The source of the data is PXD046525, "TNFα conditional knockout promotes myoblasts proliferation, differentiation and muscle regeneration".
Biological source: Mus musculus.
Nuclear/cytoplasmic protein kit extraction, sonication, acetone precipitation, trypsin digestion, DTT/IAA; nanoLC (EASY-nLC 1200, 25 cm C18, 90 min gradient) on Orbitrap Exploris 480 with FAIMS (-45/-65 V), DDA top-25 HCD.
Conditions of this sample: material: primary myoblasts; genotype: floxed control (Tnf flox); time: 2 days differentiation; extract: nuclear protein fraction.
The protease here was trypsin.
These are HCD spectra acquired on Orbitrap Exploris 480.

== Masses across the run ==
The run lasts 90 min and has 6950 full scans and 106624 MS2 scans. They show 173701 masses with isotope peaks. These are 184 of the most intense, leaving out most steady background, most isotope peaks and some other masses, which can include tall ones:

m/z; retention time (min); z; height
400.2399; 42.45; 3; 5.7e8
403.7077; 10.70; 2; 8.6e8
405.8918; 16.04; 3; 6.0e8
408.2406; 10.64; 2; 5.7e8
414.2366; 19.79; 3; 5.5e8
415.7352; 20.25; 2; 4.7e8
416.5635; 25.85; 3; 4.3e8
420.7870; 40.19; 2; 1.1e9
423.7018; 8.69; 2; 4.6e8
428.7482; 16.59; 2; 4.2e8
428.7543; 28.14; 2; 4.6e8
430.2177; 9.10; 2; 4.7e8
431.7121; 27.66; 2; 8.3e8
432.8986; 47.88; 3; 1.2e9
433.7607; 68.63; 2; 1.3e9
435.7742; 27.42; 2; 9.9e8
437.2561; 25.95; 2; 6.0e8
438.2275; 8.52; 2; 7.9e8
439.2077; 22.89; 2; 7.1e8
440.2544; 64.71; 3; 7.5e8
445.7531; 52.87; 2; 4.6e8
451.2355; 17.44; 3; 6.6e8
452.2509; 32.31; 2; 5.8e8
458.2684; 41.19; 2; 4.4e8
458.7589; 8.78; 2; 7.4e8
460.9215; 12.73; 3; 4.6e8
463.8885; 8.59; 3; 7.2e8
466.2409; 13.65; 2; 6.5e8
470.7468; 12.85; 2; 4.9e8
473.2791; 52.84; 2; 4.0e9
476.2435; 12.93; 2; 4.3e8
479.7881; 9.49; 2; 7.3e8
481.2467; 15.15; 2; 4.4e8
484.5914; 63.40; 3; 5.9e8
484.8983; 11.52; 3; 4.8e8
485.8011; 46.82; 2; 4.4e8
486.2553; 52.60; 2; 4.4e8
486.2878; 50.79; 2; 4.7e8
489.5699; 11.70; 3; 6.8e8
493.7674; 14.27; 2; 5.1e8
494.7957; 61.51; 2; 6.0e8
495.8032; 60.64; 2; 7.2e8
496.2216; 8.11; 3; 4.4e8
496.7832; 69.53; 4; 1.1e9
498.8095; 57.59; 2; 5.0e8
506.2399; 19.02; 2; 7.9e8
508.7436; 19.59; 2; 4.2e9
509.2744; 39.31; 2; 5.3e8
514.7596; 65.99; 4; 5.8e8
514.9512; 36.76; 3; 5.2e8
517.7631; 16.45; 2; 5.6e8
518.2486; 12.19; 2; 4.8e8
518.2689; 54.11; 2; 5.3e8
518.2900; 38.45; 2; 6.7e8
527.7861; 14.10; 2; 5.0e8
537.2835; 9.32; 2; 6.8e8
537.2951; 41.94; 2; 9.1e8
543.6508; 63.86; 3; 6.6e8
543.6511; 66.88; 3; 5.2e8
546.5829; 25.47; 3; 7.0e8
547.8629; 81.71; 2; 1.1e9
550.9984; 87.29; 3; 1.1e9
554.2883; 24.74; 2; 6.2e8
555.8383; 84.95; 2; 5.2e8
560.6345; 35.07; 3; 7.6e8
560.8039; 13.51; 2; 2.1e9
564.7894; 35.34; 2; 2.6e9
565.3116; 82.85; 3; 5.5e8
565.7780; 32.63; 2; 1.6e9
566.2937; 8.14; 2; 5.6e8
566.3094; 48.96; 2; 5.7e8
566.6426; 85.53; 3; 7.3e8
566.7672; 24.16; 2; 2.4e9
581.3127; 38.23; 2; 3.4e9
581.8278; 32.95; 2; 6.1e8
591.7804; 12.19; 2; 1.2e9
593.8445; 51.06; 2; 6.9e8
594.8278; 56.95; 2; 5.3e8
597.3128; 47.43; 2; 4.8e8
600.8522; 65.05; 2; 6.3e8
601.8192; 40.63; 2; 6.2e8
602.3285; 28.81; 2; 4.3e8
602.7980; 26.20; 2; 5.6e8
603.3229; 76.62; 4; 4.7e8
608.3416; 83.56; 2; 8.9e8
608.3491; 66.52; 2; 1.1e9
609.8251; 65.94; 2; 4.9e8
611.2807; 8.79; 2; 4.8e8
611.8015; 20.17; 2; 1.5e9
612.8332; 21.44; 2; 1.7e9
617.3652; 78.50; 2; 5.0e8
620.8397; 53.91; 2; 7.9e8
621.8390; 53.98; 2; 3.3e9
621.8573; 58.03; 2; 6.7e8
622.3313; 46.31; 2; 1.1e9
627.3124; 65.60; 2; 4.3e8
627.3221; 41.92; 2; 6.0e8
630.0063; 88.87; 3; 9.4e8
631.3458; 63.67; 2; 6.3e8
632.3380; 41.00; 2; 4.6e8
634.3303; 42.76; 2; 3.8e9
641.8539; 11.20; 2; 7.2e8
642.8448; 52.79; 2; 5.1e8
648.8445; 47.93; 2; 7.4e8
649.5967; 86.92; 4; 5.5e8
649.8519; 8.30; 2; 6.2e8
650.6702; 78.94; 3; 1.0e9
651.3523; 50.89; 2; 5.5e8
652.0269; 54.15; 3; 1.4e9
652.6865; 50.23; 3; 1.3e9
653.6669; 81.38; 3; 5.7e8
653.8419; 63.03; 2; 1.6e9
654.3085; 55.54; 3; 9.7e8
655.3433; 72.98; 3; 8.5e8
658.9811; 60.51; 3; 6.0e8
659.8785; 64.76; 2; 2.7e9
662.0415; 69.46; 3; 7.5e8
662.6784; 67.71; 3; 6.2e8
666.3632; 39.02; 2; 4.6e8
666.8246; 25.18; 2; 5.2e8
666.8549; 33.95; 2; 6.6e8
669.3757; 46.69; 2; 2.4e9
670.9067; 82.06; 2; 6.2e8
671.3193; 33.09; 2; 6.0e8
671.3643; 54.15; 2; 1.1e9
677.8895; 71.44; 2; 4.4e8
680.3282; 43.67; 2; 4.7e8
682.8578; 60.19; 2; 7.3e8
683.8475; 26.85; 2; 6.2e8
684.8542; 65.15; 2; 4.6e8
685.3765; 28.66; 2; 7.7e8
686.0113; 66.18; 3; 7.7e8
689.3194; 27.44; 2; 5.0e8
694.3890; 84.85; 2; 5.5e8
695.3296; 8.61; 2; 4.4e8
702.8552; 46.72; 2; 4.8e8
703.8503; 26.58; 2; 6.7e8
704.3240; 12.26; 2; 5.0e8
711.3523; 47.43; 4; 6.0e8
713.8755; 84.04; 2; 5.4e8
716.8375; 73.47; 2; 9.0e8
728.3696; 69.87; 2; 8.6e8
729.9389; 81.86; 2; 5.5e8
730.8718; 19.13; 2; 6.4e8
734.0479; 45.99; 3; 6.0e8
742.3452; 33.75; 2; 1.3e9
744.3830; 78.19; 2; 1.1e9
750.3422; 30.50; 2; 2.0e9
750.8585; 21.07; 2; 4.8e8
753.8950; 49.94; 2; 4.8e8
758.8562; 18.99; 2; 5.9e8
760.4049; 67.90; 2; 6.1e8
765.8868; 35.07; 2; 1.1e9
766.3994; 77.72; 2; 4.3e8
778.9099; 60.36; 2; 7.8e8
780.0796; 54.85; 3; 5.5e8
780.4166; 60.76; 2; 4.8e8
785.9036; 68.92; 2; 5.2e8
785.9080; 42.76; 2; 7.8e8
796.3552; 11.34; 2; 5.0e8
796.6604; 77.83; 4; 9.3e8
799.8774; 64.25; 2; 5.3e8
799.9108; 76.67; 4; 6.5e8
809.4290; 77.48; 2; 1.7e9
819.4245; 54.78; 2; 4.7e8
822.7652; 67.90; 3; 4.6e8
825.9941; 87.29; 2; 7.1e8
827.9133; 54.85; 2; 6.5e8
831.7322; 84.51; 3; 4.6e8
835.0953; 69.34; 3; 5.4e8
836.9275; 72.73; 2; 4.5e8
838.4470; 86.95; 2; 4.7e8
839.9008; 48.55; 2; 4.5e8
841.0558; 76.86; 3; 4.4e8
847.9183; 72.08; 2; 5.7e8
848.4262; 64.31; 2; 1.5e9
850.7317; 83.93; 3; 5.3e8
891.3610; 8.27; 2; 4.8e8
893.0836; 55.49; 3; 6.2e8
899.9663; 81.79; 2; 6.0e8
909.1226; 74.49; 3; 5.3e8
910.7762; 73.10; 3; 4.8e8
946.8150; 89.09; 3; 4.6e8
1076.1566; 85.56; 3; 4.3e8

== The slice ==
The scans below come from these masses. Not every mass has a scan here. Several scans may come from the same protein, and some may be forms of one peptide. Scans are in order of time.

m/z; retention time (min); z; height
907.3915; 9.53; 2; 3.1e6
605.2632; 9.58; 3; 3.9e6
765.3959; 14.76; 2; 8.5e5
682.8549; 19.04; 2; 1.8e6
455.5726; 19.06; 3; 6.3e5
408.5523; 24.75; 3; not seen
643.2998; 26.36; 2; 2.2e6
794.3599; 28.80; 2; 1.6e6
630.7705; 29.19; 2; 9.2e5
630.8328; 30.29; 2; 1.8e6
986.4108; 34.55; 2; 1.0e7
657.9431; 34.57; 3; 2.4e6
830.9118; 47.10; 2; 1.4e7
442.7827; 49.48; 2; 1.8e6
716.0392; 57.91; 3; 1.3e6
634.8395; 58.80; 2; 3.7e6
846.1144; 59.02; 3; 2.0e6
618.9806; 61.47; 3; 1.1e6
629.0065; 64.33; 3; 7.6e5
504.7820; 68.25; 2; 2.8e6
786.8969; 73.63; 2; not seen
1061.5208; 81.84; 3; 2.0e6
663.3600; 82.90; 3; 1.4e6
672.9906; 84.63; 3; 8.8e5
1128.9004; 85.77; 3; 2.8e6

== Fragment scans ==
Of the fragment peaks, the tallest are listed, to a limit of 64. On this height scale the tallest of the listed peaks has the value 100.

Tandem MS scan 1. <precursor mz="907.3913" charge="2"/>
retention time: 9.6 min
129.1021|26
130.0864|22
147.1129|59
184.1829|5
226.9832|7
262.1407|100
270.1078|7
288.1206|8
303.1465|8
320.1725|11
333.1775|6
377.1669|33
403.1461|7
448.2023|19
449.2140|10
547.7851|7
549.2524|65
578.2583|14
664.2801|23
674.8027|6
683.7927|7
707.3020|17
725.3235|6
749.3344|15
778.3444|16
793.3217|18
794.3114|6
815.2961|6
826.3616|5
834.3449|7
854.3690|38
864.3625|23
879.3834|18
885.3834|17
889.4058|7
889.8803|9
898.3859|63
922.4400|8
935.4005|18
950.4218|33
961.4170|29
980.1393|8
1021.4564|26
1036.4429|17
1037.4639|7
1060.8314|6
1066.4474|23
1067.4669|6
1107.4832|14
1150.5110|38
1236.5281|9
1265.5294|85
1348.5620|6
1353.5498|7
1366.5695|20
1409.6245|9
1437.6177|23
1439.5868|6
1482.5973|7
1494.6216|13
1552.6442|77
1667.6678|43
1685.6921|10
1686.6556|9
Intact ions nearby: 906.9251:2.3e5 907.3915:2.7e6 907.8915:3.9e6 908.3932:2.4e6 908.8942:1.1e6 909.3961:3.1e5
Assignment: YREEEATAAEDTADDK 99%
Assignments: 147.1129 is y1; 262.1407 is y2; 377.1669 is y3; 448.2023 is y4; 549.2524 is y5; 664.2801 is y6; 793.3217 is y7; 864.3625 is y8; 935.4005 is y9; 1036.4429 is y10; 1107.4832 is y11; 1236.5281 is y12; 1494.6216 is y14; 320.1725 is b2; 449.2140 is b3; 578.2583 is b4; 707.3020 is b5; 778.3444 is b6; 879.3834 is b7; 950.4218 is b8; 1021.4564 is b9; 1150.5110 is b10; 1265.5294 is b11; 1366.5695 is b12; 683.7927 is b12²⁺; 1437.6177 is b13; 1552.6442 is b14; 1667.6678 is b15; 834.3449 is b15²⁺; 129.1021 is y1-H2O; 130.0864 is y1-NH3; 303.1465 is b2-NH3; 1348.5620 is b12-H2O; 1409.6245 is a13; 898.3859 is prec-H2O²⁺; 270.1078 is internal DTA-H2O; 288.1206 is internal DTA; 403.1461 is internal DTAD

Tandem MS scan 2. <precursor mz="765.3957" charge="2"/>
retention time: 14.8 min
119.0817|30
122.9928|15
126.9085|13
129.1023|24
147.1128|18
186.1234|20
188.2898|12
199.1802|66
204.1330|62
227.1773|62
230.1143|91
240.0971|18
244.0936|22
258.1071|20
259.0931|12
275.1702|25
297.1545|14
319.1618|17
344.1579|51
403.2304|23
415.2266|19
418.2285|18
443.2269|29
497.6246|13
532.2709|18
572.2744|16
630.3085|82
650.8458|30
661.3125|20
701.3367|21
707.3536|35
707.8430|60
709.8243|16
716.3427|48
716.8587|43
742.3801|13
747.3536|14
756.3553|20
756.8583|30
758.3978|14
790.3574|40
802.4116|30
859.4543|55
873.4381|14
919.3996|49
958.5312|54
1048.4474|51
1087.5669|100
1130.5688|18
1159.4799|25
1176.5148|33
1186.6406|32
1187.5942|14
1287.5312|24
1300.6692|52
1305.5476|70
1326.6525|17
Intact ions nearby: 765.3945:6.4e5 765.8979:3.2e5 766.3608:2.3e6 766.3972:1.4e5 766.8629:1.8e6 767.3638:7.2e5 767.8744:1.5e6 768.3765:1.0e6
Assignment: TQNVEVTKPDVDGK 99%
Assignments: 147.1128 is y1; 204.1330 is y2; 319.1618 is y3; 418.2285 is y4; 630.3085 is y6; 758.3978 is y7; 859.4543 is y8; 958.5312 is y9; 1087.5669 is y10; 1186.6406 is y11; 1300.6692 is y12; 650.8458 is y12²⁺; 230.1143 is b2; 344.1579 is b3; 443.2269 is b4; 572.2744 is b5; 1326.6525 is b12; 129.1023 is y1-H2O; 186.1234 is y2-H2O
Another precursor seems to contribute: ILEQEEEEEQAGK, 2+, precursor 766.36. Ions: 227.1773 is b2; 275.1702 is y3; 403.2304 is y4; 532.2709 is y5; 661.3125 is y6; 790.3574 is y7; 919.3996 is y8; 1048.4474 is y9; 1305.5476 is y11

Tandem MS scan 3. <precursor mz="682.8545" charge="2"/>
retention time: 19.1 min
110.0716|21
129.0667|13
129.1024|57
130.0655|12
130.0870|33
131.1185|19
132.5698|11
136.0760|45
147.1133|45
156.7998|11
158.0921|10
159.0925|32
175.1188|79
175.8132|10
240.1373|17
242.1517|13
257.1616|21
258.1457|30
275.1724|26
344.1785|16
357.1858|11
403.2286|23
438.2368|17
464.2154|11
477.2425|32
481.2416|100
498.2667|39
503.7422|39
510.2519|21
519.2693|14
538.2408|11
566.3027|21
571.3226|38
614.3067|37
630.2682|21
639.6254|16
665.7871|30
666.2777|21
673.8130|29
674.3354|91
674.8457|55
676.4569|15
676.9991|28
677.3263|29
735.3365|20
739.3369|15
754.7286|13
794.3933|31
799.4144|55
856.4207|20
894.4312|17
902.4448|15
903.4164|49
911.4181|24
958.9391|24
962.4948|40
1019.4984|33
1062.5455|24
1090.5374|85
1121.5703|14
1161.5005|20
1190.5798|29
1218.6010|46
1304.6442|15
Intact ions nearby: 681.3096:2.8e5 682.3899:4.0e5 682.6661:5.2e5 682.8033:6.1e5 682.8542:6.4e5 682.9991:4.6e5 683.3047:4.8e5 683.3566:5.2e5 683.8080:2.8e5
Assignment: RAEITPMYGAQK 99%
Assignments: 147.1133 is y1; 275.1724 is y2; 403.2286 is y4; 566.3027 is y5; 794.3933 is y7; 357.1858 is b3; 571.3226 is b5; 799.4144 is b7; 962.4948 is b8; 1019.4984 is b9; 510.2519 is b9²⁺; 1090.5374 is b10; 1218.6010 is b11; 129.1024 is y1-H2O; 130.0870 is y1-NH3; 257.1616 is y2-H2O; 258.1457 is y2-NH3; 1190.5798 is y11-H2O; 1062.5455 is a10; 674.3354 is prec-NH3²⁺; 136.0760 is imm Y

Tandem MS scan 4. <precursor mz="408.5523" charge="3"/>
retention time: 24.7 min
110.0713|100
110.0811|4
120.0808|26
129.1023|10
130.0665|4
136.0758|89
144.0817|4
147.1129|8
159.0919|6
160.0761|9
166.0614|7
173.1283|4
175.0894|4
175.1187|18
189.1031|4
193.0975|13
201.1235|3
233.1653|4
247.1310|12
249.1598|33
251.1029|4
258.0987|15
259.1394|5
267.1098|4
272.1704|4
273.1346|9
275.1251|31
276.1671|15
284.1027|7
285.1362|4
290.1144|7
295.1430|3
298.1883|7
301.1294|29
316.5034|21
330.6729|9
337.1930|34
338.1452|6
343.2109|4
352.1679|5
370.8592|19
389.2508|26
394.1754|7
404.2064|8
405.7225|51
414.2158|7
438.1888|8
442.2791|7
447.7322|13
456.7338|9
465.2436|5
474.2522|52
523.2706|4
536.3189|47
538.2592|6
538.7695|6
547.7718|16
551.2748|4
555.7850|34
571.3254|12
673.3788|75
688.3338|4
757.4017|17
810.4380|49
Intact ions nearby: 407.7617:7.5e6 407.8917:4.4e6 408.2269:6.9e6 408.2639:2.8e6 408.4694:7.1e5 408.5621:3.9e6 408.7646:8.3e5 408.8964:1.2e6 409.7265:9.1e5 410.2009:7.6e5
Assignment: LYHHHFITR 99%
Assignments: 175.1187 is y1; 276.1671 is y2; 389.2508 is y3; 536.3189 is y4; 673.3788 is y5; 337.1930 is y5²⁺; 810.4380 is y6; 405.7225 is y6²⁺; 474.2522 is y7²⁺; 316.5034 is y7³⁺; 555.7850 is y8²⁺; 370.8592 is y8³⁺; 414.2158 is b3; 551.2748 is b4; 688.3338 is b5; 465.2436 is y7-H2O²⁺; 249.1598 is a2; 247.1310 is internal HH-CO; 273.1346 is internal YH-CO; 275.1251 is internal HH; 285.1362 is internal HF; 301.1294 is internal YH; 438.1888 is internal YHH; 110.0713 is imm H; 120.0808 is imm F; 136.0758 is imm Y

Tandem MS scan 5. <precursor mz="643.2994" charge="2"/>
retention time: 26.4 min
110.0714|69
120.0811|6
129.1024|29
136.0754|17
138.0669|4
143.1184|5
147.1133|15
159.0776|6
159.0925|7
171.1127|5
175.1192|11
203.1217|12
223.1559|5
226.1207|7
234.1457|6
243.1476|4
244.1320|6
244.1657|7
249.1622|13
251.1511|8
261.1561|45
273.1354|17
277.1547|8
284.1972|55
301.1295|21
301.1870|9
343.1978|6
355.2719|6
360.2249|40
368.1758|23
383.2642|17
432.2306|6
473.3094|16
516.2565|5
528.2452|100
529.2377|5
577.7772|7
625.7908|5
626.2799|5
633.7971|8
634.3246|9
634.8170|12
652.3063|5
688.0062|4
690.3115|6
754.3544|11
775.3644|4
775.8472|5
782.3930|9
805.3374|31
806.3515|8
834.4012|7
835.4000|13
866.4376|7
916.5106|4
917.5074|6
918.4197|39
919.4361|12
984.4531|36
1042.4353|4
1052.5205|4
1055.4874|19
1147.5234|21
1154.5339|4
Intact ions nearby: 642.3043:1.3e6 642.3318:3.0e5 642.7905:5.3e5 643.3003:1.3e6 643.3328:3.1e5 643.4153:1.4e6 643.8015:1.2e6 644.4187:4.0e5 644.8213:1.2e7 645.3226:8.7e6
Assignment: MVHIDEEMGPK 99%
Assignments: 147.1133 is y1; 244.1657 is y2; 301.1870 is y3; 432.2306 is y4; 690.3115 is y6; 805.3374 is y7; 918.4197 is y8; 1055.4874 is y9; 528.2452 is y9²⁺; 1154.5339 is y10; 577.7772 is y10²⁺; 368.1758 is b3; 1042.4353 is b9; 129.1024 is y1-H2O; 203.1217 is a2; 110.0714 is imm H

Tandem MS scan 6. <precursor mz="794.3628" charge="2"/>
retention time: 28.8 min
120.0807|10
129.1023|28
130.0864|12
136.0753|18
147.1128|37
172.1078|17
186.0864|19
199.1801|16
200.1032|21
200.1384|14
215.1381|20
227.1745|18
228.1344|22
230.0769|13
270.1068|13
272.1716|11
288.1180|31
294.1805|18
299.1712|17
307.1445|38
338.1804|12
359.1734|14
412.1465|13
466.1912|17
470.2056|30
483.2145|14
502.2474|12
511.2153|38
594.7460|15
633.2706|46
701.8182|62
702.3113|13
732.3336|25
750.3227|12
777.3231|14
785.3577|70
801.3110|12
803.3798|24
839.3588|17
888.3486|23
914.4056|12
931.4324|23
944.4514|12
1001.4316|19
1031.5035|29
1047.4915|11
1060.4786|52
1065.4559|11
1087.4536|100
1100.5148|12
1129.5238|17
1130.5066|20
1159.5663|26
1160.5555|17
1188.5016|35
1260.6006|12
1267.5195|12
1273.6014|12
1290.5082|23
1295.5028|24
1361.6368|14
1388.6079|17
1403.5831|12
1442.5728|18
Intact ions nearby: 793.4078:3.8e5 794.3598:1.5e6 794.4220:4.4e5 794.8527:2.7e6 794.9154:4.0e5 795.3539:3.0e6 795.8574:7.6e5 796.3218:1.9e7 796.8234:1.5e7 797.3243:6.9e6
Assignment: QADNVEQAVYYC[Carbamidomethyl]K 99%
Assignments: 147.1128 is y1; 307.1445 is y2; 470.2056 is y3; 633.2706 is y4; 732.3336 is y5; 803.3798 is y6; 931.4324 is y7; 1060.4786 is y8; 1159.5663 is y9; 1273.6014 is y10; 1388.6079 is y11; 200.1032 is b2; 785.3577 is b7; 129.1023 is y1-H2O; 130.0864 is y1-NH3; 914.4056 is y7-NH3; 412.1465 is b4-NH3; 511.2153 is b5-NH3; 839.3588 is b8-NH3; 1100.5148 is b10-H2O; 172.1078 is a2; 299.1712 is internal QAV; 136.0753 is imm Y

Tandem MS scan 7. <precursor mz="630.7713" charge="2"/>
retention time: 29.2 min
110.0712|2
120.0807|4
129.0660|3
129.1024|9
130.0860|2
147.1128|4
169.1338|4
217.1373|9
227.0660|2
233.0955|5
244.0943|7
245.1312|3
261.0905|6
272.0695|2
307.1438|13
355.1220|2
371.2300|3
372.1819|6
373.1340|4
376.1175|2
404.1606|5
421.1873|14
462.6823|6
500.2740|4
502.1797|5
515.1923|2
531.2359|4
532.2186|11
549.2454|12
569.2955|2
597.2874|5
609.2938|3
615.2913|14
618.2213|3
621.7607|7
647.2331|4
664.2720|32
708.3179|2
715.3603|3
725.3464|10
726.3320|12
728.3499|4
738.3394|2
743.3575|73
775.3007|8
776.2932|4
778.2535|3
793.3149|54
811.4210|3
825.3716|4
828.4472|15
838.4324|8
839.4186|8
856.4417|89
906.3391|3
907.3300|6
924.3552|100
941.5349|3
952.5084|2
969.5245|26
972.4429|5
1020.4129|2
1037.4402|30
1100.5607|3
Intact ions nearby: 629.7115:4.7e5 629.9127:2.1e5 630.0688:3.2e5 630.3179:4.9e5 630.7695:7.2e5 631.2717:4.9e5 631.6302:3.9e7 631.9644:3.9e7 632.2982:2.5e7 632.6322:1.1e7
Assignment: QC[Carbamidomethyl]FSETFGER 90%
Assignments: 609.2938 is y5; 738.3394 is y6; 825.3716 is y7; 972.4429 is y8; 272.0695 is b2-NH3; 621.7607 is prec-H2O²⁺; 120.0807 is imm F
Another precursor seems to contribute: KLEEDQIIMEDQNC[Carbamidomethyl]K, 3+, precursor 631.63. Ions: 147.1128 is y1; 307.1438 is y2; 371.2300 is b3; 421.1873 is y3; 500.2740 is b4; 549.2454 is y4; 664.2720 is y5; 743.3575 is b6; 793.3149 is y6; 856.4417 is b7; 924.3552 is y7; 969.5245 is b8; 1037.4402 is y8; 1100.5607 is b9

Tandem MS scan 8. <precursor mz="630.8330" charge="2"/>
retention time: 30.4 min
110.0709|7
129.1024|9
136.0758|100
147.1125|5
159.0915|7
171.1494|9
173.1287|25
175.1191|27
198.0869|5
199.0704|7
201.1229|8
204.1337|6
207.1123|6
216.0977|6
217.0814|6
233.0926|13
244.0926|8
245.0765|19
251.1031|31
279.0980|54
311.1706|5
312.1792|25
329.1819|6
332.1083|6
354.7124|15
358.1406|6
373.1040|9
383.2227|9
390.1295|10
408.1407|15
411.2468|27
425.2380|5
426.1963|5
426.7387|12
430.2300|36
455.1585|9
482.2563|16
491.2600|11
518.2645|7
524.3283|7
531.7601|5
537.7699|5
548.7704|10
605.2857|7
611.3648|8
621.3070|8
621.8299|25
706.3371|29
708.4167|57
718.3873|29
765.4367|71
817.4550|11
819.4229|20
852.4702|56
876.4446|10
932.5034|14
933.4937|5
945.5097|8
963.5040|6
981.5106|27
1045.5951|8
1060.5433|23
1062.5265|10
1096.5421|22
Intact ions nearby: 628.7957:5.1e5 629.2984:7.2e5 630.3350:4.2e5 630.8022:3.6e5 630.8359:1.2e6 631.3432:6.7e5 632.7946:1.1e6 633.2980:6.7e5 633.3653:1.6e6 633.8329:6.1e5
Assignment: SLN[Deamidated]GAVSLGTNAR 80%; alternatively another sequence or form 20%
Assignments: 175.1191 is y1; 518.2645 is y5; 718.3873 is y7; 817.4550 is y8; 945.5097 is y10; 1060.5433 is y11; 201.1229 is b2; 426.1963 is b5-H2O; 173.1287 is a2; 621.8299 is prec-H2O²⁺

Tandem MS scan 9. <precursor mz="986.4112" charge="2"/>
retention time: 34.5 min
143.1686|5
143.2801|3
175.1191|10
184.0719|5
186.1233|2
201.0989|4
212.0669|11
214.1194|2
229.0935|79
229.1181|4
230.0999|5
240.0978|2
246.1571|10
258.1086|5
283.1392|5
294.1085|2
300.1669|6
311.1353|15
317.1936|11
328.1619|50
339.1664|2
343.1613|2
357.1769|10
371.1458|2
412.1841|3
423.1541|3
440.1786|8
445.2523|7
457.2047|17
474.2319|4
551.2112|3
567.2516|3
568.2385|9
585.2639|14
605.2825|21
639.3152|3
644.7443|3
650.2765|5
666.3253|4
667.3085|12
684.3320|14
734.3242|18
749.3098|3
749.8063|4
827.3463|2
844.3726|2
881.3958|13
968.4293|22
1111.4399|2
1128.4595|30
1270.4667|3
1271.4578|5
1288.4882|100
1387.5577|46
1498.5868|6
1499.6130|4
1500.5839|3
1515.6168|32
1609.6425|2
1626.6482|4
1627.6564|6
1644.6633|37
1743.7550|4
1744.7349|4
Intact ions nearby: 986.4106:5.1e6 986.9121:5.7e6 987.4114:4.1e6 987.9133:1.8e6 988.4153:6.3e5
Assignment: NNVEQVC[Carbamidomethyl]C[Carbamidomethyl]SFEC[Carbamidomethyl]QAAR 99%
Assignments: 175.1191 is y1; 246.1571 is y2; 317.1936 is y3; 445.2523 is y4; 605.2825 is y5; 734.3242 is y6; 881.3958 is y7; 968.4293 is y8; 1128.4595 is y9; 1288.4882 is y10; 644.7443 is y10²⁺; 1387.5577 is y11; 1515.6168 is y12; 1644.6633 is y13; 229.0935 is b2; 328.1619 is b3; 457.2047 is b4; 585.2639 is b5; 684.3320 is b6; 1111.4399 is y9-NH3; 1270.4667 is y10-H2O; 1271.4578 is y10-NH3; 1498.5868 is y12-NH3; 749.3098 is y12-H2O²⁺; 1626.6482 is y13-H2O; 212.0669 is b2-NH3; 311.1353 is b3-NH3; 440.1786 is b4-NH3; 567.2516 is b5-H2O; 568.2385 is b5-NH3; 666.3253 is b6-H2O; 667.3085 is b6-NH3; 201.0989 is a2; 300.1669 is a3; 186.1233 is internal NV-CO; 214.1194 is internal NV; 229.1181 is internal VE; 240.0978 is internal EQ-H2O; 258.1086 is internal EQ; 339.1664 is internal VEQ-H2O; 343.1613 is internal NVE; 357.1769 is internal VEQ; 749.8063 is y12-H2O²⁺ 13C; 1627.6564 is y13-H2O 13C

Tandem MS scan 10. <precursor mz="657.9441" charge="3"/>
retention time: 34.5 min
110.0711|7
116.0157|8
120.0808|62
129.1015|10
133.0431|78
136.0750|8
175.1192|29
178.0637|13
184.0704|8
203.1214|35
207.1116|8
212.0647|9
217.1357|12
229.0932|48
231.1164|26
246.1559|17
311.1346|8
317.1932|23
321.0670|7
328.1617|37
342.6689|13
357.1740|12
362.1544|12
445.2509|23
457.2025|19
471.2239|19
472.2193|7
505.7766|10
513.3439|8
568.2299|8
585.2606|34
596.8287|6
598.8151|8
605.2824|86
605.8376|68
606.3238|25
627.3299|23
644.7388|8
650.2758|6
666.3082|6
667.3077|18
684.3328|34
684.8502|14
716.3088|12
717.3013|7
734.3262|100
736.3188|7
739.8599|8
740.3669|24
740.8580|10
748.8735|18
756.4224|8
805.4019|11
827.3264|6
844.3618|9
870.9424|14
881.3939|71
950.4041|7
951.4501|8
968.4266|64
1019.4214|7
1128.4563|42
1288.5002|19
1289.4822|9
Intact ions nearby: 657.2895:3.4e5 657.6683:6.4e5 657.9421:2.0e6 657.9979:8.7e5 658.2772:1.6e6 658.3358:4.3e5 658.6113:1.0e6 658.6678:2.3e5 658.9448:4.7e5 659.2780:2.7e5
The same neutral mass as scan 9, in a different charge state and at about the same time. Recurring here: that scan's y2, y3, y4, y5, y6, y7, y8 and y9.
Assignment: NNVEQVC[Carbamidomethyl]C[Carbamidomethyl]SFEC[Carbamidomethyl]QAAR 99%
Assignments: 175.1192 is y1; 246.1559 is y2; 317.1932 is y3; 445.2509 is y4; 605.2824 is y5; 734.3262 is y6; 881.3939 is y7; 968.4266 is y8; 1128.4563 is y9; 229.0932 is b2; 328.1617 is b3; 457.2025 is b4; 585.2606 is b5; 684.3328 is b6; 844.3618 is b7; 716.3088 is y6-H2O; 717.3013 is y6-NH3; 212.0647 is b2-NH3; 311.1346 is b3-NH3; 667.3077 is b6-NH3; 321.0670 is internal C[Carbamidomethyl]C[Carbamidomethyl]; 357.1740 is internal VEQ; 120.0808 is imm F; 133.0431 is imm C(cam)

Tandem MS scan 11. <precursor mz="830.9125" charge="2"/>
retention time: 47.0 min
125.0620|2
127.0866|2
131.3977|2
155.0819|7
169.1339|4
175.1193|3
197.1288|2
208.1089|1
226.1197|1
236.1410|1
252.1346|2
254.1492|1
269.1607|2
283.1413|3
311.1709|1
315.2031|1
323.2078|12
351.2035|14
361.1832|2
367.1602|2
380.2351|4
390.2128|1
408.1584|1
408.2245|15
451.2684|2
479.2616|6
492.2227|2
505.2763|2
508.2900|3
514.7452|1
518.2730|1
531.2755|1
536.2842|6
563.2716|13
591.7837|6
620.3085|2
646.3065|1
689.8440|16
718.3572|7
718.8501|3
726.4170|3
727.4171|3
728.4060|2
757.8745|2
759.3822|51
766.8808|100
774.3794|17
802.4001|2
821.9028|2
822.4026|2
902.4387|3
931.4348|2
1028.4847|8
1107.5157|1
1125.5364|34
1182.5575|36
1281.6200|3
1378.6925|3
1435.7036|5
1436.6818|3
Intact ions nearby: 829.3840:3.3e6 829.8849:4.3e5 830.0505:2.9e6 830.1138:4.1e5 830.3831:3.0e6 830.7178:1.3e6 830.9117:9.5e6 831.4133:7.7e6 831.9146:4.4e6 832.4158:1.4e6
Assignment: GAPGPVGPPGDPGLMGER 99%
Assignments: 175.1193 is y1; 361.1832 is y3; 492.2227 is y4; 759.3822 is y7; 931.4348 is y9; 1028.4847 is y10; 514.7452 is y10²⁺; 1125.5364 is y11; 563.2716 is y11²⁺; 1182.5575 is y12; 591.7837 is y12²⁺; 1281.6200 is y13; 1378.6925 is y14; 689.8440 is y14²⁺; 1435.7036 is y15; 718.3572 is y15²⁺; 766.8808 is y16²⁺; 802.4001 is y17²⁺; 226.1197 is b3; 283.1413 is b4; 479.2616 is b6; 536.2842 is b7; 902.4387 is b11; 757.8745 is y16-H2O²⁺; 208.1089 is b3-H2O; 518.2730 is b7-H2O; 451.2684 is a6; 508.2900 is a7; 821.9028 is prec-H2O²⁺; 822.4026 is prec-NH3²⁺; 127.0866 is internal PG-CO; 155.0819 is internal PG; 169.1339 is internal PV-CO; 197.1288 is internal PV; 252.1346 is internal PGP; 254.1492 is internal GPV; 311.1709 is internal GPVG; 351.2035 is internal PGPV; 367.1602 is internal PPGD; 408.2245 is internal PGPVG; 505.2763 is internal PGPVGP

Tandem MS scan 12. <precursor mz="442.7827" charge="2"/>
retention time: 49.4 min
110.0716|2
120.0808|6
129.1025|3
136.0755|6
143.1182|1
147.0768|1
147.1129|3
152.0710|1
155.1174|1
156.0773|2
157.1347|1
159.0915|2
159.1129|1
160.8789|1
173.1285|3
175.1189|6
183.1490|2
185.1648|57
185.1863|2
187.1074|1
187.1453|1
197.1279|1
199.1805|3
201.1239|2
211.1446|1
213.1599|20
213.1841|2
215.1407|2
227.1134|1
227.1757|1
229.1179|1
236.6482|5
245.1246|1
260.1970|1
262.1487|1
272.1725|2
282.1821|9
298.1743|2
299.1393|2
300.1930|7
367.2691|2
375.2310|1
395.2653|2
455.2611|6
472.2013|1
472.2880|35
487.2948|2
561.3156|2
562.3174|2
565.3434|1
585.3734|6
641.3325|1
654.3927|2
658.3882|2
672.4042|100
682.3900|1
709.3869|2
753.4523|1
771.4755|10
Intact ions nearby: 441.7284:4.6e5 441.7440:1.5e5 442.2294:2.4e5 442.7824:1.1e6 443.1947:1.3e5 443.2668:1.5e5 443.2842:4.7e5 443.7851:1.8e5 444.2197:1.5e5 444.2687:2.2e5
Assignment: LVSLPLSR 99%
Assignments: 175.1189 is y1; 262.1487 is y2; 375.2310 is y3; 472.2880 is y4; 236.6482 is y4²⁺; 585.3734 is y5; 672.4042 is y6; 771.4755 is y7; 213.1599 is b2; 300.1930 is b3; 245.1246 is y2-NH3; 455.2611 is y4-NH3; 654.3927 is y6-H2O; 753.4523 is y7-H2O; 282.1821 is b3-H2O; 395.2653 is b4-H2O; 185.1648 is a2; 159.1129 is internal VS-CO; 173.1285 is internal SL-CO; 183.1490 is internal LP-CO; 187.1074 is internal VS; 201.1239 is internal SL; 211.1446 is internal LP; 298.1743 is internal SLP

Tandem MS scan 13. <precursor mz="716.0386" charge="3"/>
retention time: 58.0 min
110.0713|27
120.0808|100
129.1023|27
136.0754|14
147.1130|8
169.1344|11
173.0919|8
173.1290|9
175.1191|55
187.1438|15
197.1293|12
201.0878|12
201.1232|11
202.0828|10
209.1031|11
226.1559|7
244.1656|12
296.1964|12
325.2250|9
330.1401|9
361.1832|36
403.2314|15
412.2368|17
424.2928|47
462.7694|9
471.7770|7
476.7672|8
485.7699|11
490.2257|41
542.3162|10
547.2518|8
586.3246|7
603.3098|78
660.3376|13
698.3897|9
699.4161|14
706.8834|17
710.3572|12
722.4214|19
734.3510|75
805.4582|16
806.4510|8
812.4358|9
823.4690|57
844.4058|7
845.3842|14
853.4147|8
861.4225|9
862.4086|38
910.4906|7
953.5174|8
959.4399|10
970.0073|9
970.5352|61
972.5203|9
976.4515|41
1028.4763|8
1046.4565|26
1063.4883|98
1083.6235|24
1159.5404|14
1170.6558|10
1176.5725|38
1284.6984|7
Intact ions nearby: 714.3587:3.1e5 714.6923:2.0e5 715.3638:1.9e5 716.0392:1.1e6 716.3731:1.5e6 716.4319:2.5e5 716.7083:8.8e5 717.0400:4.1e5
Assignment: KPVVPSNTFLSNQMLEGER 99%
Assignments: 175.1191 is y1; 361.1832 is y3; 490.2257 is y4; 603.3098 is y5; 734.3510 is y6; 862.4086 is y7; 976.4515 is y8; 1063.4883 is y9; 1176.5725 is y10; 226.1559 is b2; 325.2250 is b3; 424.2928 is b4; 722.4214 is b7; 823.4690 is b8; 412.2368 is b8²⁺; 970.5352 is b9; 485.7699 is b9²⁺; 1083.6235 is b10; 542.3162 is b10²⁺; 1170.6558 is b11; 1284.6984 is b12; 706.8834 is b13²⁺; 844.4058 is y7-H2O; 845.3842 is y7-NH3; 1046.4565 is y9-NH3; 1159.5404 is y10-NH3; 805.4582 is b8-H2O; 806.4510 is b8-NH3; 403.2314 is b8-H2O²⁺; 953.5174 is b9-NH3; 476.7672 is b9-H2O²⁺; 710.3572 is prec-NH3³⁺; 169.1344 is internal PV-CO; 173.1290 is internal LS-CO; 197.1293 is internal PV; 201.1232 is internal LS; 202.0828 is internal SN; 296.1964 is internal PVV; 330.1401 is internal SNQ; 547.2518 is internal PSNTF; 660.3376 is internal PSNTFL; 120.0808 is imm F

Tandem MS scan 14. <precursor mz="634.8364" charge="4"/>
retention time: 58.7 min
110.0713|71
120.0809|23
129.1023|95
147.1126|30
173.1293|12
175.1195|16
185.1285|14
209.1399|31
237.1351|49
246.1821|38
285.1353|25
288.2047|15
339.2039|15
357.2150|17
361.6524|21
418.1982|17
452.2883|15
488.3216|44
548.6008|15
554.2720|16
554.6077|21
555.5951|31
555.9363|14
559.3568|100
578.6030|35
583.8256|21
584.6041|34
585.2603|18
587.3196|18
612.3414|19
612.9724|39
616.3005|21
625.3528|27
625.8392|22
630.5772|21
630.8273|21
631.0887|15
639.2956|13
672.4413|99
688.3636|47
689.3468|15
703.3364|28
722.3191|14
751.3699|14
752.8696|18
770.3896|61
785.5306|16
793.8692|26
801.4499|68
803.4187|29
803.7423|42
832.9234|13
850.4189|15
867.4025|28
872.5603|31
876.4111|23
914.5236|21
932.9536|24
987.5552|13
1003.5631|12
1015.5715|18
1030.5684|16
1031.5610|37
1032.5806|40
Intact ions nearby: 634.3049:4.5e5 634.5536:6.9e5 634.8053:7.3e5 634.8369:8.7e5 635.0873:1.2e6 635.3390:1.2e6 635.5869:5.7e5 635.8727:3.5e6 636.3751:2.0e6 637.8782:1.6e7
Assignment: KVGTTEKEHEEHVC[Carbamidomethyl]SILASLLR 99%
Assignments: 175.1195 is y1; 288.2047 is y2; 488.3216 is y4; 559.3568 is y5; 672.4413 is y6; 785.5306 is y7; 872.5603 is y8; 1032.5806 is y9; 751.3699 is y19³⁺; 770.3896 is y20³⁺; 803.4187 is y21³⁺; 703.3364 is b12²⁺; 752.8696 is b13²⁺; 555.5951 is b14³⁺; 876.4111 is b15²⁺; 584.6041 is b15³⁺; 932.9536 is b16²⁺; 1015.5715 is y9-NH3; 867.4025 is b15-H2O²⁺; 630.5772 is prec-NH3⁴⁺; 185.1285 is internal LA; 209.1399 is internal HV-CO; 237.1351 is internal HV; 110.0713 is imm H; 630.8273 is prec-NH3⁴⁺ 13C

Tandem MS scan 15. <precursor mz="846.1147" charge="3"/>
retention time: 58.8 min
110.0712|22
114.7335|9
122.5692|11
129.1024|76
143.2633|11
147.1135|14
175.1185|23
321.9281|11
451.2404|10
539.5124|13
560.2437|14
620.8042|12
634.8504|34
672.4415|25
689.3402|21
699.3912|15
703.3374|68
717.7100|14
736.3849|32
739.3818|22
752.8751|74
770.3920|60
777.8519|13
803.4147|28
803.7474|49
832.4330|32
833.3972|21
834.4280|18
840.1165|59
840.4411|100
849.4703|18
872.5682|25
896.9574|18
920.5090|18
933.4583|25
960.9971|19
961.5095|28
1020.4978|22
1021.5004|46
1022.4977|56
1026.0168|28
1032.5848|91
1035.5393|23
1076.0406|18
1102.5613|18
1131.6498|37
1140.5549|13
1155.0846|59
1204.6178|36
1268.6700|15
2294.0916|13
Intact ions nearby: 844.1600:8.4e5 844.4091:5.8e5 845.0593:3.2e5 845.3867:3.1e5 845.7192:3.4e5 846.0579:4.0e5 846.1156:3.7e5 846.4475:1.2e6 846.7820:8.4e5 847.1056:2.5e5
The same neutral mass as scan 14, in a different charge state and at about the same time. Recurring here: that scan's b12²⁺, b13²⁺, y1, y6, y8, y9, y20³⁺ and y21³⁺.
Assignment: KVGTTEKEHEEHVC[Carbamidomethyl]SILASLLR 99%
Assignments: 175.1185 is y1; 672.4415 is y6; 872.5682 is y8; 1032.5848 is y9; 1131.6498 is y10; 634.8504 is y11²⁺; 699.3912 is y12²⁺; 832.4330 is y14²⁺; 896.9574 is y15²⁺; 960.9971 is y16²⁺; 1076.0406 is y18²⁺; 1155.0846 is y20²⁺; 770.3920 is y20³⁺; 1204.6178 is y21²⁺; 803.4147 is y21³⁺; 703.3374 is b12²⁺; 752.8751 is b13²⁺; 840.1165 is prec-H2O³⁺; 840.4411 is prec-NH3³⁺; 1268.6700 is prec²⁺; 110.0712 is imm H; 803.7474 is y21³⁺ 13C

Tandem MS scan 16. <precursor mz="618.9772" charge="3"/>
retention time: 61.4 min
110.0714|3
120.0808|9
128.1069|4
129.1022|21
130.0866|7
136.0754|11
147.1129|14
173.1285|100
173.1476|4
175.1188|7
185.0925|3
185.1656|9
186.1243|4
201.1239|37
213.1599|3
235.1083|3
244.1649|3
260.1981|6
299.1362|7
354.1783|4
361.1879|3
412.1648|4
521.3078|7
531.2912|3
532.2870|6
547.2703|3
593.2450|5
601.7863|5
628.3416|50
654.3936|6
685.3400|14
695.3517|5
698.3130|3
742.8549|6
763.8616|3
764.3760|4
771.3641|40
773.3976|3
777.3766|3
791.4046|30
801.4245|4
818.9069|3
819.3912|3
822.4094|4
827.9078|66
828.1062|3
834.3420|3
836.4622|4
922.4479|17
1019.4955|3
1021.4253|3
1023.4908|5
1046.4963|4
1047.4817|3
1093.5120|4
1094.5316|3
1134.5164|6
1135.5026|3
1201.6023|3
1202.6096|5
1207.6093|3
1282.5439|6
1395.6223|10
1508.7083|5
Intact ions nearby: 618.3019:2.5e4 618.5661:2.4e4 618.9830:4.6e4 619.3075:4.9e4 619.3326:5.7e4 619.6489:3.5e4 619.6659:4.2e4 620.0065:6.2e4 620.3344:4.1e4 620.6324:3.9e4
Assignment: TVIGDYLGERDDFNIK 90%
Assignments: 147.1129 is y1; 260.1981 is y2; 521.3078 is y4; 547.2703 is y9²⁺; 685.3400 is y11²⁺; 742.8549 is y12²⁺; 771.3641 is y13²⁺; 827.9078 is y14²⁺; 201.1239 is b2; 129.1022 is y1-H2O; 130.0866 is y1-NH3; 818.9069 is y14-H2O²⁺; 819.3912 is y14-NH3²⁺; 801.4245 is b8-H2O; 601.7863 is b11-NH3²⁺; 173.1285 is a2; 185.1656 is internal VI-CO; 213.1599 is internal VI; 120.0808 is imm F; 136.0754 is imm Y

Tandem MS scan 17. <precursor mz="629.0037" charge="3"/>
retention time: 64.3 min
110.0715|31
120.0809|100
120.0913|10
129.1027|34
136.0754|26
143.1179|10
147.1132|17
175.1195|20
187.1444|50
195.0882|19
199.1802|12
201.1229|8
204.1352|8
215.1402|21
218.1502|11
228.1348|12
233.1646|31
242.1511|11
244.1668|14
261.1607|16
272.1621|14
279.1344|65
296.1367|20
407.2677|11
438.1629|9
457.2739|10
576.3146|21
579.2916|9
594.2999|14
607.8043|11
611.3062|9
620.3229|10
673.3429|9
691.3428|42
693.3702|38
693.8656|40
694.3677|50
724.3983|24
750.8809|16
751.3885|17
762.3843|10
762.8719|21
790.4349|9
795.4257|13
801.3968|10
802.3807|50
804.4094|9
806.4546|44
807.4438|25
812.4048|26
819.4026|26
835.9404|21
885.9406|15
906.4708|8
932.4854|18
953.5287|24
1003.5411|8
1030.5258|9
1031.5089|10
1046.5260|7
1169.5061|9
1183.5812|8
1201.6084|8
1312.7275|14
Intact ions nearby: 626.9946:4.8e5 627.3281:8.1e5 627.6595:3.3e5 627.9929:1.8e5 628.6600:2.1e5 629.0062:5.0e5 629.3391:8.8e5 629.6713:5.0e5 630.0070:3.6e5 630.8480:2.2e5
Assignment: AVHNTAVLFLQN[Deamidated]GPGFAK 99%
Assignments: 147.1132 is y1; 218.1502 is y2; 576.3146 is y6; 691.3428 is y7; 819.4026 is y8; 932.4854 is y9; 594.2999 is b6; 693.3702 is b7; 806.4546 is b8; 953.5287 is b9; 129.1027 is y1-H2O; 201.1229 is y2-NH3; 802.3807 is y8-NH3; 143.1179 is a2; 272.1621 is internal TAV; 110.0715 is imm H; 120.0809 is imm F

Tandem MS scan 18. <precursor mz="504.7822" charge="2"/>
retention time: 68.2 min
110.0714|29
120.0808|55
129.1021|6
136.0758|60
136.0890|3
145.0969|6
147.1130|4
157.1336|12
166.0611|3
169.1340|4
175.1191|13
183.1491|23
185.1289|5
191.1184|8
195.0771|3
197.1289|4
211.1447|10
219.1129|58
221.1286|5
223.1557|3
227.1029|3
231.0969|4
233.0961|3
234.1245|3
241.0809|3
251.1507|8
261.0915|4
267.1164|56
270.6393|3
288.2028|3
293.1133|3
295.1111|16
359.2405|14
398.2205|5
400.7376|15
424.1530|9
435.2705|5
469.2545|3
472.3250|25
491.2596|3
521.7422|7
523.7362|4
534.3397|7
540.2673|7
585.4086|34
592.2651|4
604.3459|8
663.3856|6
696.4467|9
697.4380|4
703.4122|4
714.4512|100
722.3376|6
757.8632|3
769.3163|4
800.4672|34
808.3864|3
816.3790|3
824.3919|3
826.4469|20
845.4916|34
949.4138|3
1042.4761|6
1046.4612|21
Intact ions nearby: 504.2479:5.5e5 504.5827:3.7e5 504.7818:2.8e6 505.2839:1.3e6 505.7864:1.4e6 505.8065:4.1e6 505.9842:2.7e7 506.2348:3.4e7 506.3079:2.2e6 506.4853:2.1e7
Assignment: YMELLALR 99%
Assignments: 175.1191 is y1; 288.2028 is y2; 359.2405 is y3; 472.3250 is y4; 585.4086 is y5; 714.4512 is y6; 845.4916 is y7; 295.1111 is b2; 424.1530 is b3; 696.4467 is y6-H2O; 267.1164 is a2; 157.1336 is internal LA-CO; 185.1289 is internal LA; 233.0961 is internal ME-CO; 261.0915 is internal ME; 136.0758 is imm Y

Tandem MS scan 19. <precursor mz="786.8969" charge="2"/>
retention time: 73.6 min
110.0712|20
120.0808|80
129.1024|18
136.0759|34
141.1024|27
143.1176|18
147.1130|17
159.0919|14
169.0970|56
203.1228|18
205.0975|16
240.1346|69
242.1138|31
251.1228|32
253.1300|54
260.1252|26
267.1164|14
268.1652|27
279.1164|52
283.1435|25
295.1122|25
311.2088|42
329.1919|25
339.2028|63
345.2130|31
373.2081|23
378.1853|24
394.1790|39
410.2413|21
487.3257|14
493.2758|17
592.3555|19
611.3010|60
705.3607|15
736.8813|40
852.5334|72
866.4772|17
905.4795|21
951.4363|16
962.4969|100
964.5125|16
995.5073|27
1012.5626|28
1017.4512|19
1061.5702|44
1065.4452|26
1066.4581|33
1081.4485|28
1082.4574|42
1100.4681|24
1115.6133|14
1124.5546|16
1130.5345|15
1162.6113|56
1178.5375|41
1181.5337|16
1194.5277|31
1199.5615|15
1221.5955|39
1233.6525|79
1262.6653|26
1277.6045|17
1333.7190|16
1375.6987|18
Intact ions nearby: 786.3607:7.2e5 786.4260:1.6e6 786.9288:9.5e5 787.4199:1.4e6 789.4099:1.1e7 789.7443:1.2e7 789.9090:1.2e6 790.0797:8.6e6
Assignment: YFSYC[Carbamidomethyl]PVITIPGR 90%
Assignments: 329.1919 is y3; 852.5334 is y8; 1012.5626 is y9; 1262.6653 is y11; 705.3607 is y12²⁺; 283.1435 is a2; 120.0808 is imm F; 136.0759 is imm Y

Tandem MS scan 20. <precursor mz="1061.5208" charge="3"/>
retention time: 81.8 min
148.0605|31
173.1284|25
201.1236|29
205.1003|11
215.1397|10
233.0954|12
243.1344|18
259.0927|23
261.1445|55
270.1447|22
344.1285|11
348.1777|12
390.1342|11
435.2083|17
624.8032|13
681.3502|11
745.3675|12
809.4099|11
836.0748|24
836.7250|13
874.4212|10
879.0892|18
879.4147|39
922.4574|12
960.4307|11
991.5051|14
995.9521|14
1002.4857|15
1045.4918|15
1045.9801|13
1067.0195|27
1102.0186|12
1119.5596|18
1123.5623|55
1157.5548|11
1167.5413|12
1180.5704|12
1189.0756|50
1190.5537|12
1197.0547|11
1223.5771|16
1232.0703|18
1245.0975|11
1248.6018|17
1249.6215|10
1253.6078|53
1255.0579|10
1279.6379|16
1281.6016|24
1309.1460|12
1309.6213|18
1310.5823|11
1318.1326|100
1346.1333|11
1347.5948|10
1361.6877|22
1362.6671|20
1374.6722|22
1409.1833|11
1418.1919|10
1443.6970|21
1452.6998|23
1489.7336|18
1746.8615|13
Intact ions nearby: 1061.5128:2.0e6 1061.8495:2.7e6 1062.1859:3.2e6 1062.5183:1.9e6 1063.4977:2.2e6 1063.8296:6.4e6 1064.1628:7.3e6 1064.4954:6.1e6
Assignment: LEQNQQHLQELQQEKEELMEELSSLE 90%
Assignments: 148.0605 is y1; 261.1445 is y2; 348.1777 is y3; 435.2083 is y4; 243.1344 is b2; 991.5051 is b8; 1119.5596 is b9; 1248.6018 is b10; 624.8032 is b10²⁺; 1361.6877 is b11; 681.3502 is b11²⁺; 1489.7336 is b12; 745.3675 is b12²⁺; 809.4099 is b13²⁺; 1746.8615 is b14; 1002.4857 is b16²⁺; 1067.0195 is b17²⁺; 1123.5623 is b18²⁺; 1189.0756 is b19²⁺; 1253.6078 is b20²⁺; 1318.1326 is b21²⁺; 1374.6722 is b22²⁺; 1418.1919 is b23²⁺; 1180.5704 is b19-NH3²⁺; 1245.0975 is b20-NH3²⁺; 1309.6213 is b21-NH3²⁺; 1409.1833 is b23-H2O²⁺; 1452.6998 is b24-H2O²⁺; 215.1397 is a2; 173.1284 is internal LS-CO; 201.1236 is internal LS; 259.0927 is internal EE; 390.1342 is internal MEE

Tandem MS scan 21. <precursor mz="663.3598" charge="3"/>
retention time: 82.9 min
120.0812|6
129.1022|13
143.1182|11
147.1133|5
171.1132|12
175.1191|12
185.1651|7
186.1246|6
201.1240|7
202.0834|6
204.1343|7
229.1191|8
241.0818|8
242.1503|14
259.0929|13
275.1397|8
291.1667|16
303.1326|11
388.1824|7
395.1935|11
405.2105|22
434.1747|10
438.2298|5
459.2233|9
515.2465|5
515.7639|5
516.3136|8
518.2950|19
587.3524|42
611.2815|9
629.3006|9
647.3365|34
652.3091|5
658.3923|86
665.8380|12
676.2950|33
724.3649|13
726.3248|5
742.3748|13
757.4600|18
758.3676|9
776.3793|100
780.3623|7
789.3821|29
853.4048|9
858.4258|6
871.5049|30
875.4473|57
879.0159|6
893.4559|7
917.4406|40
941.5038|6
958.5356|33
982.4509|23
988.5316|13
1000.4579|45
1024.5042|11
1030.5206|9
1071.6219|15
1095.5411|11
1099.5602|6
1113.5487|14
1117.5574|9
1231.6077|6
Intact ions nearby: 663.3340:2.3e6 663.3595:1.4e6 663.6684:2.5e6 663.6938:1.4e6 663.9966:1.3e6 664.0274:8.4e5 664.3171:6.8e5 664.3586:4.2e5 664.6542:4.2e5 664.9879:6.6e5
Assignment: KMDDSVLQLSNVAAELVR 90%
Assignments: 175.1191 is y1; 516.3136 is y4; 587.3524 is y5; 658.3923 is y6; 757.4600 is y7; 871.5049 is y8; 958.5356 is y9; 1071.6219 is y10; 676.2950 is b6; 789.3821 is b7; 395.1935 is b7²⁺; 917.4406 is b8; 459.2233 is b8²⁺; 1030.5206 is b9; 515.7639 is b9²⁺; 1117.5574 is b10; 1231.6077 is b11; 665.8380 is b12²⁺; 941.5038 is y9-NH3; 1099.5602 is b10-H2O; 242.1503 is internal VAA
Another precursor seems to contribute: VAGTGEGGLEELVEELNSGK, 3+, precursor 663.33. Ions: 147.1133 is y1; 171.1132 is b2; 204.1343 is y2; 291.1667 is y3; 405.2105 is y4; 515.2465 is b6; 518.2950 is y5; 647.3365 is y6; 742.3748 is b9; 776.3793 is y7; 875.4473 is y8; 988.5316 is y9; 1000.4579 is b11; 1113.5487 is b12

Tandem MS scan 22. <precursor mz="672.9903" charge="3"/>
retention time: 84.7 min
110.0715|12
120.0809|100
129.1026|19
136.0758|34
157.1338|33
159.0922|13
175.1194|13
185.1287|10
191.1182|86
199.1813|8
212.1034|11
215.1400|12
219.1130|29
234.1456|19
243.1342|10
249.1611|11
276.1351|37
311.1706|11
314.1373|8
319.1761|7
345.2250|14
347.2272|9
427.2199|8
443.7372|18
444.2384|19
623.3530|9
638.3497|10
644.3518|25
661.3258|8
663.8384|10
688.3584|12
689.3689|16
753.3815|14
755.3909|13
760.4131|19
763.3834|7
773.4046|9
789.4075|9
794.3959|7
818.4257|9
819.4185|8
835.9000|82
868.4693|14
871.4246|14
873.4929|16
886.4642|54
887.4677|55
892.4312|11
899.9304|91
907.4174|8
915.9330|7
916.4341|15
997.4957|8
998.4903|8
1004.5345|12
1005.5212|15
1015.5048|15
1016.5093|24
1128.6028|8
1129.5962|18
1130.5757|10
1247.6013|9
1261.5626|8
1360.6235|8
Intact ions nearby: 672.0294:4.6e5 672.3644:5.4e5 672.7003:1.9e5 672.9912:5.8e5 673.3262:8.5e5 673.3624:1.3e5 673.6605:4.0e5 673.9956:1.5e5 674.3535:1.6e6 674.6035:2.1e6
Assignment: AFGAPNVVEDEIDQYLSK with a sodium ion in place of a proton (+21.982 Da) (unlocalised) 90%
Assignments: 234.1456 is y2; 347.2272 is y3; 638.3497 is y5; 753.3815 is y6; 1261.5626 is y10; 1360.6235 is y11; 835.9000 is y14²⁺; 871.4246 is y15²⁺; 899.9304 is y16²⁺; 219.1130 is b2; 276.1351 is b3; 907.4174 is b9; 129.1026 is y1-H2O; 311.1706 is y5-NH3²⁺; 191.1182 is a2; 212.1034 is internal PN; 215.1400 is internal EI-CO; 243.1342 is internal EI; 120.0809 is imm F; 136.0758 is imm Y

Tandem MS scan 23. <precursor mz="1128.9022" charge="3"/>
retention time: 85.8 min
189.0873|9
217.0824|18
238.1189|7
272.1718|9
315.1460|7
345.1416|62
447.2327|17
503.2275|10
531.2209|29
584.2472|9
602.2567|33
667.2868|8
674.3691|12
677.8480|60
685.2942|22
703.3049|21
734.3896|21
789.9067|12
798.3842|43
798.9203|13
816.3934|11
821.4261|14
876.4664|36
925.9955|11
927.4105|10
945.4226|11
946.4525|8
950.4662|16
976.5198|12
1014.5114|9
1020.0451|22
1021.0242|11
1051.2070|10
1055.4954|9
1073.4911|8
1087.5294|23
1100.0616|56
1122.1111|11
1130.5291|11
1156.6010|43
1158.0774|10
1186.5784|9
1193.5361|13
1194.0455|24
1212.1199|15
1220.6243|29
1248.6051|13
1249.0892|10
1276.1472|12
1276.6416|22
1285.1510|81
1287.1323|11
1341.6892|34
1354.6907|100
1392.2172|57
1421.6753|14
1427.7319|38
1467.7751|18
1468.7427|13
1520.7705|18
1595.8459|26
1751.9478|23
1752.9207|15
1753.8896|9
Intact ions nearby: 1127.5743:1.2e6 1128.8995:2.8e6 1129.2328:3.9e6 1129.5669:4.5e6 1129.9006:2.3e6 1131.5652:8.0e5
Assignment: SEQWATIEQLC[Carbamidomethyl]STVGVQLPGLHEFGAVGGSAR 90%
Assignments: 447.2327 is y5; 821.4261 is y9; 950.4662 is y10; 1087.5294 is y11; 1354.6907 is y14; 677.8480 is y14²⁺; 1467.7751 is y15; 734.3896 is y15²⁺; 1595.8459 is y16; 876.4664 is y18²⁺; 925.9955 is y19²⁺; 976.5198 is y20²⁺; 1020.0451 is y21²⁺; 1100.0616 is y22²⁺; 1156.6010 is y23²⁺; 1220.6243 is y24²⁺; 1285.1510 is y25²⁺; 1341.6892 is y26²⁺; 1392.2172 is y27²⁺; 1427.7319 is y28²⁺; 1520.7705 is y29²⁺; 217.0824 is b2; 345.1416 is b3; 531.2209 is b4; 602.2567 is b5; 703.3049 is b6; 816.3934 is b7; 945.4226 is b8; 1073.4911 is b9; 1186.5784 is b10; 789.9067 is y16-NH3²⁺; 1212.1199 is y24-NH3²⁺; 1276.1472 is y25-H2O²⁺; 1276.6416 is y25-NH3²⁺; 584.2472 is b5-H2O; 685.2942 is b6-H2O; 798.3842 is b7-H2O; 189.0873 is a2; 503.2275 is a4; 315.1460 is internal QW

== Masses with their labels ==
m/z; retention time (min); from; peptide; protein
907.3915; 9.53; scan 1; YREEEATAAEDTADDK; Ctnnbl1
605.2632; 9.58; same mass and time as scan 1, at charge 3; YREEEATAAEDTADDK; Ctnnbl1
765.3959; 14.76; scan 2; TQNVEVTKPDVDGK; Cd2ap
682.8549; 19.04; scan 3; RAEITPMYGAQK; Ghitm
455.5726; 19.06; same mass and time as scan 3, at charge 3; RAEITPMYGAQK; Ghitm
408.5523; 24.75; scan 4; LYHHHFITR; Ilf3
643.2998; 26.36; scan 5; MVHIDEEMGPK; Adnp
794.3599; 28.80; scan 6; QADNVEQAVYYC[Carbamidomethyl]K; Adnp
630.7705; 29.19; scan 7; QC[Carbamidomethyl]FSETFGER; Dhx57
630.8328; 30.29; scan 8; SLN[Deamidated]GAVSLGTNAR (uncertain); Adnp, if the peptide is right
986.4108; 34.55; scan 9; NNVEQVC[Carbamidomethyl]C[Carbamidomethyl]SFEC[Carbamidomethyl]QAAR; Col6a1
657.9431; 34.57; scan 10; NNVEQVC[Carbamidomethyl]C[Carbamidomethyl]SFEC[Carbamidomethyl]QAAR; Col6a1
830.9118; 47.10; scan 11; GAPGPVGPPGDPGLMGER; Col6a1
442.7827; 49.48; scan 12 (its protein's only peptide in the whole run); LVSLPLSR; Chrac1 (rests on one peptide)
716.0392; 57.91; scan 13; KPVVPSNTFLSNQMLEGER; Dhx57
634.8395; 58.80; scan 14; KVGTTEKEHEEHVC[Carbamidomethyl]SILASLLR; Ctnnbl1
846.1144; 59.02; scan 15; KVGTTEKEHEEHVC[Carbamidomethyl]SILASLLR; Ctnnbl1
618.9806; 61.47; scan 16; TVIGDYLGERDDFNIK; Cyth3
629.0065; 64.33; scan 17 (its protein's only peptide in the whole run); AVHNTAVLFLQN[Deamidated]GPGFAK; Pcif1 (rests on one peptide)
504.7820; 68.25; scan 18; YMELLALR; Mtm1
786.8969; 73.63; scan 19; YFSYC[Carbamidomethyl]PVITIPGR; Dhx57
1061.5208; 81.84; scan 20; LEQNQQHLQELQQEKEELMEELSSLE; Brcc3
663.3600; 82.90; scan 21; KMDDSVLQLSNVAAELVR; Snx33
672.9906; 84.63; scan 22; AFGAPNVVEDEIDQYLSK with a sodium ion in place of a proton (+21.982 Da) (unlocalised); Nploc4
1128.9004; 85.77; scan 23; SEQWATIEQLC[Carbamidomethyl]STVGVQLPGLHEFGAVGGSAR; Nploc4

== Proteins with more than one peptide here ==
- Scans 1, 14 and 15: 2 peptides of Beta-catenin-like protein 1 (Ctnnbl1, Q9CWL8). These scans cover residues 41-56 and 395-416 of its 563 residues.
- Scans 5 and 6: 2 peptides of Activity-dependent neuroprotector homeobox protein (Adnp, Q9Z103). These scans cover residues 156-168 and 532-542 of its 1108 residues. Scan 8 may belong here too.
- Scans 7, 13 and 19: 3 peptides of Putative ATP-dependent RNA helicase DHX57 (Dhx57, Q6P5D3). These scans cover residues 220-229, 455-473 and 712-724 of its 1388 residues.
- Scans 9, 10 and 11: 2 peptides of Collagen alpha-1(VI) chain (Col6a1, Q04857). These scans cover residues 240-255 and 490-507 of its 1025 residues.
- Scans 22 and 23: 2 peptides of Nuclear protein localization protein 4 homolog (Nploc4, P60670). These scans cover residues 99-116 and 546-577 of its 608 residues.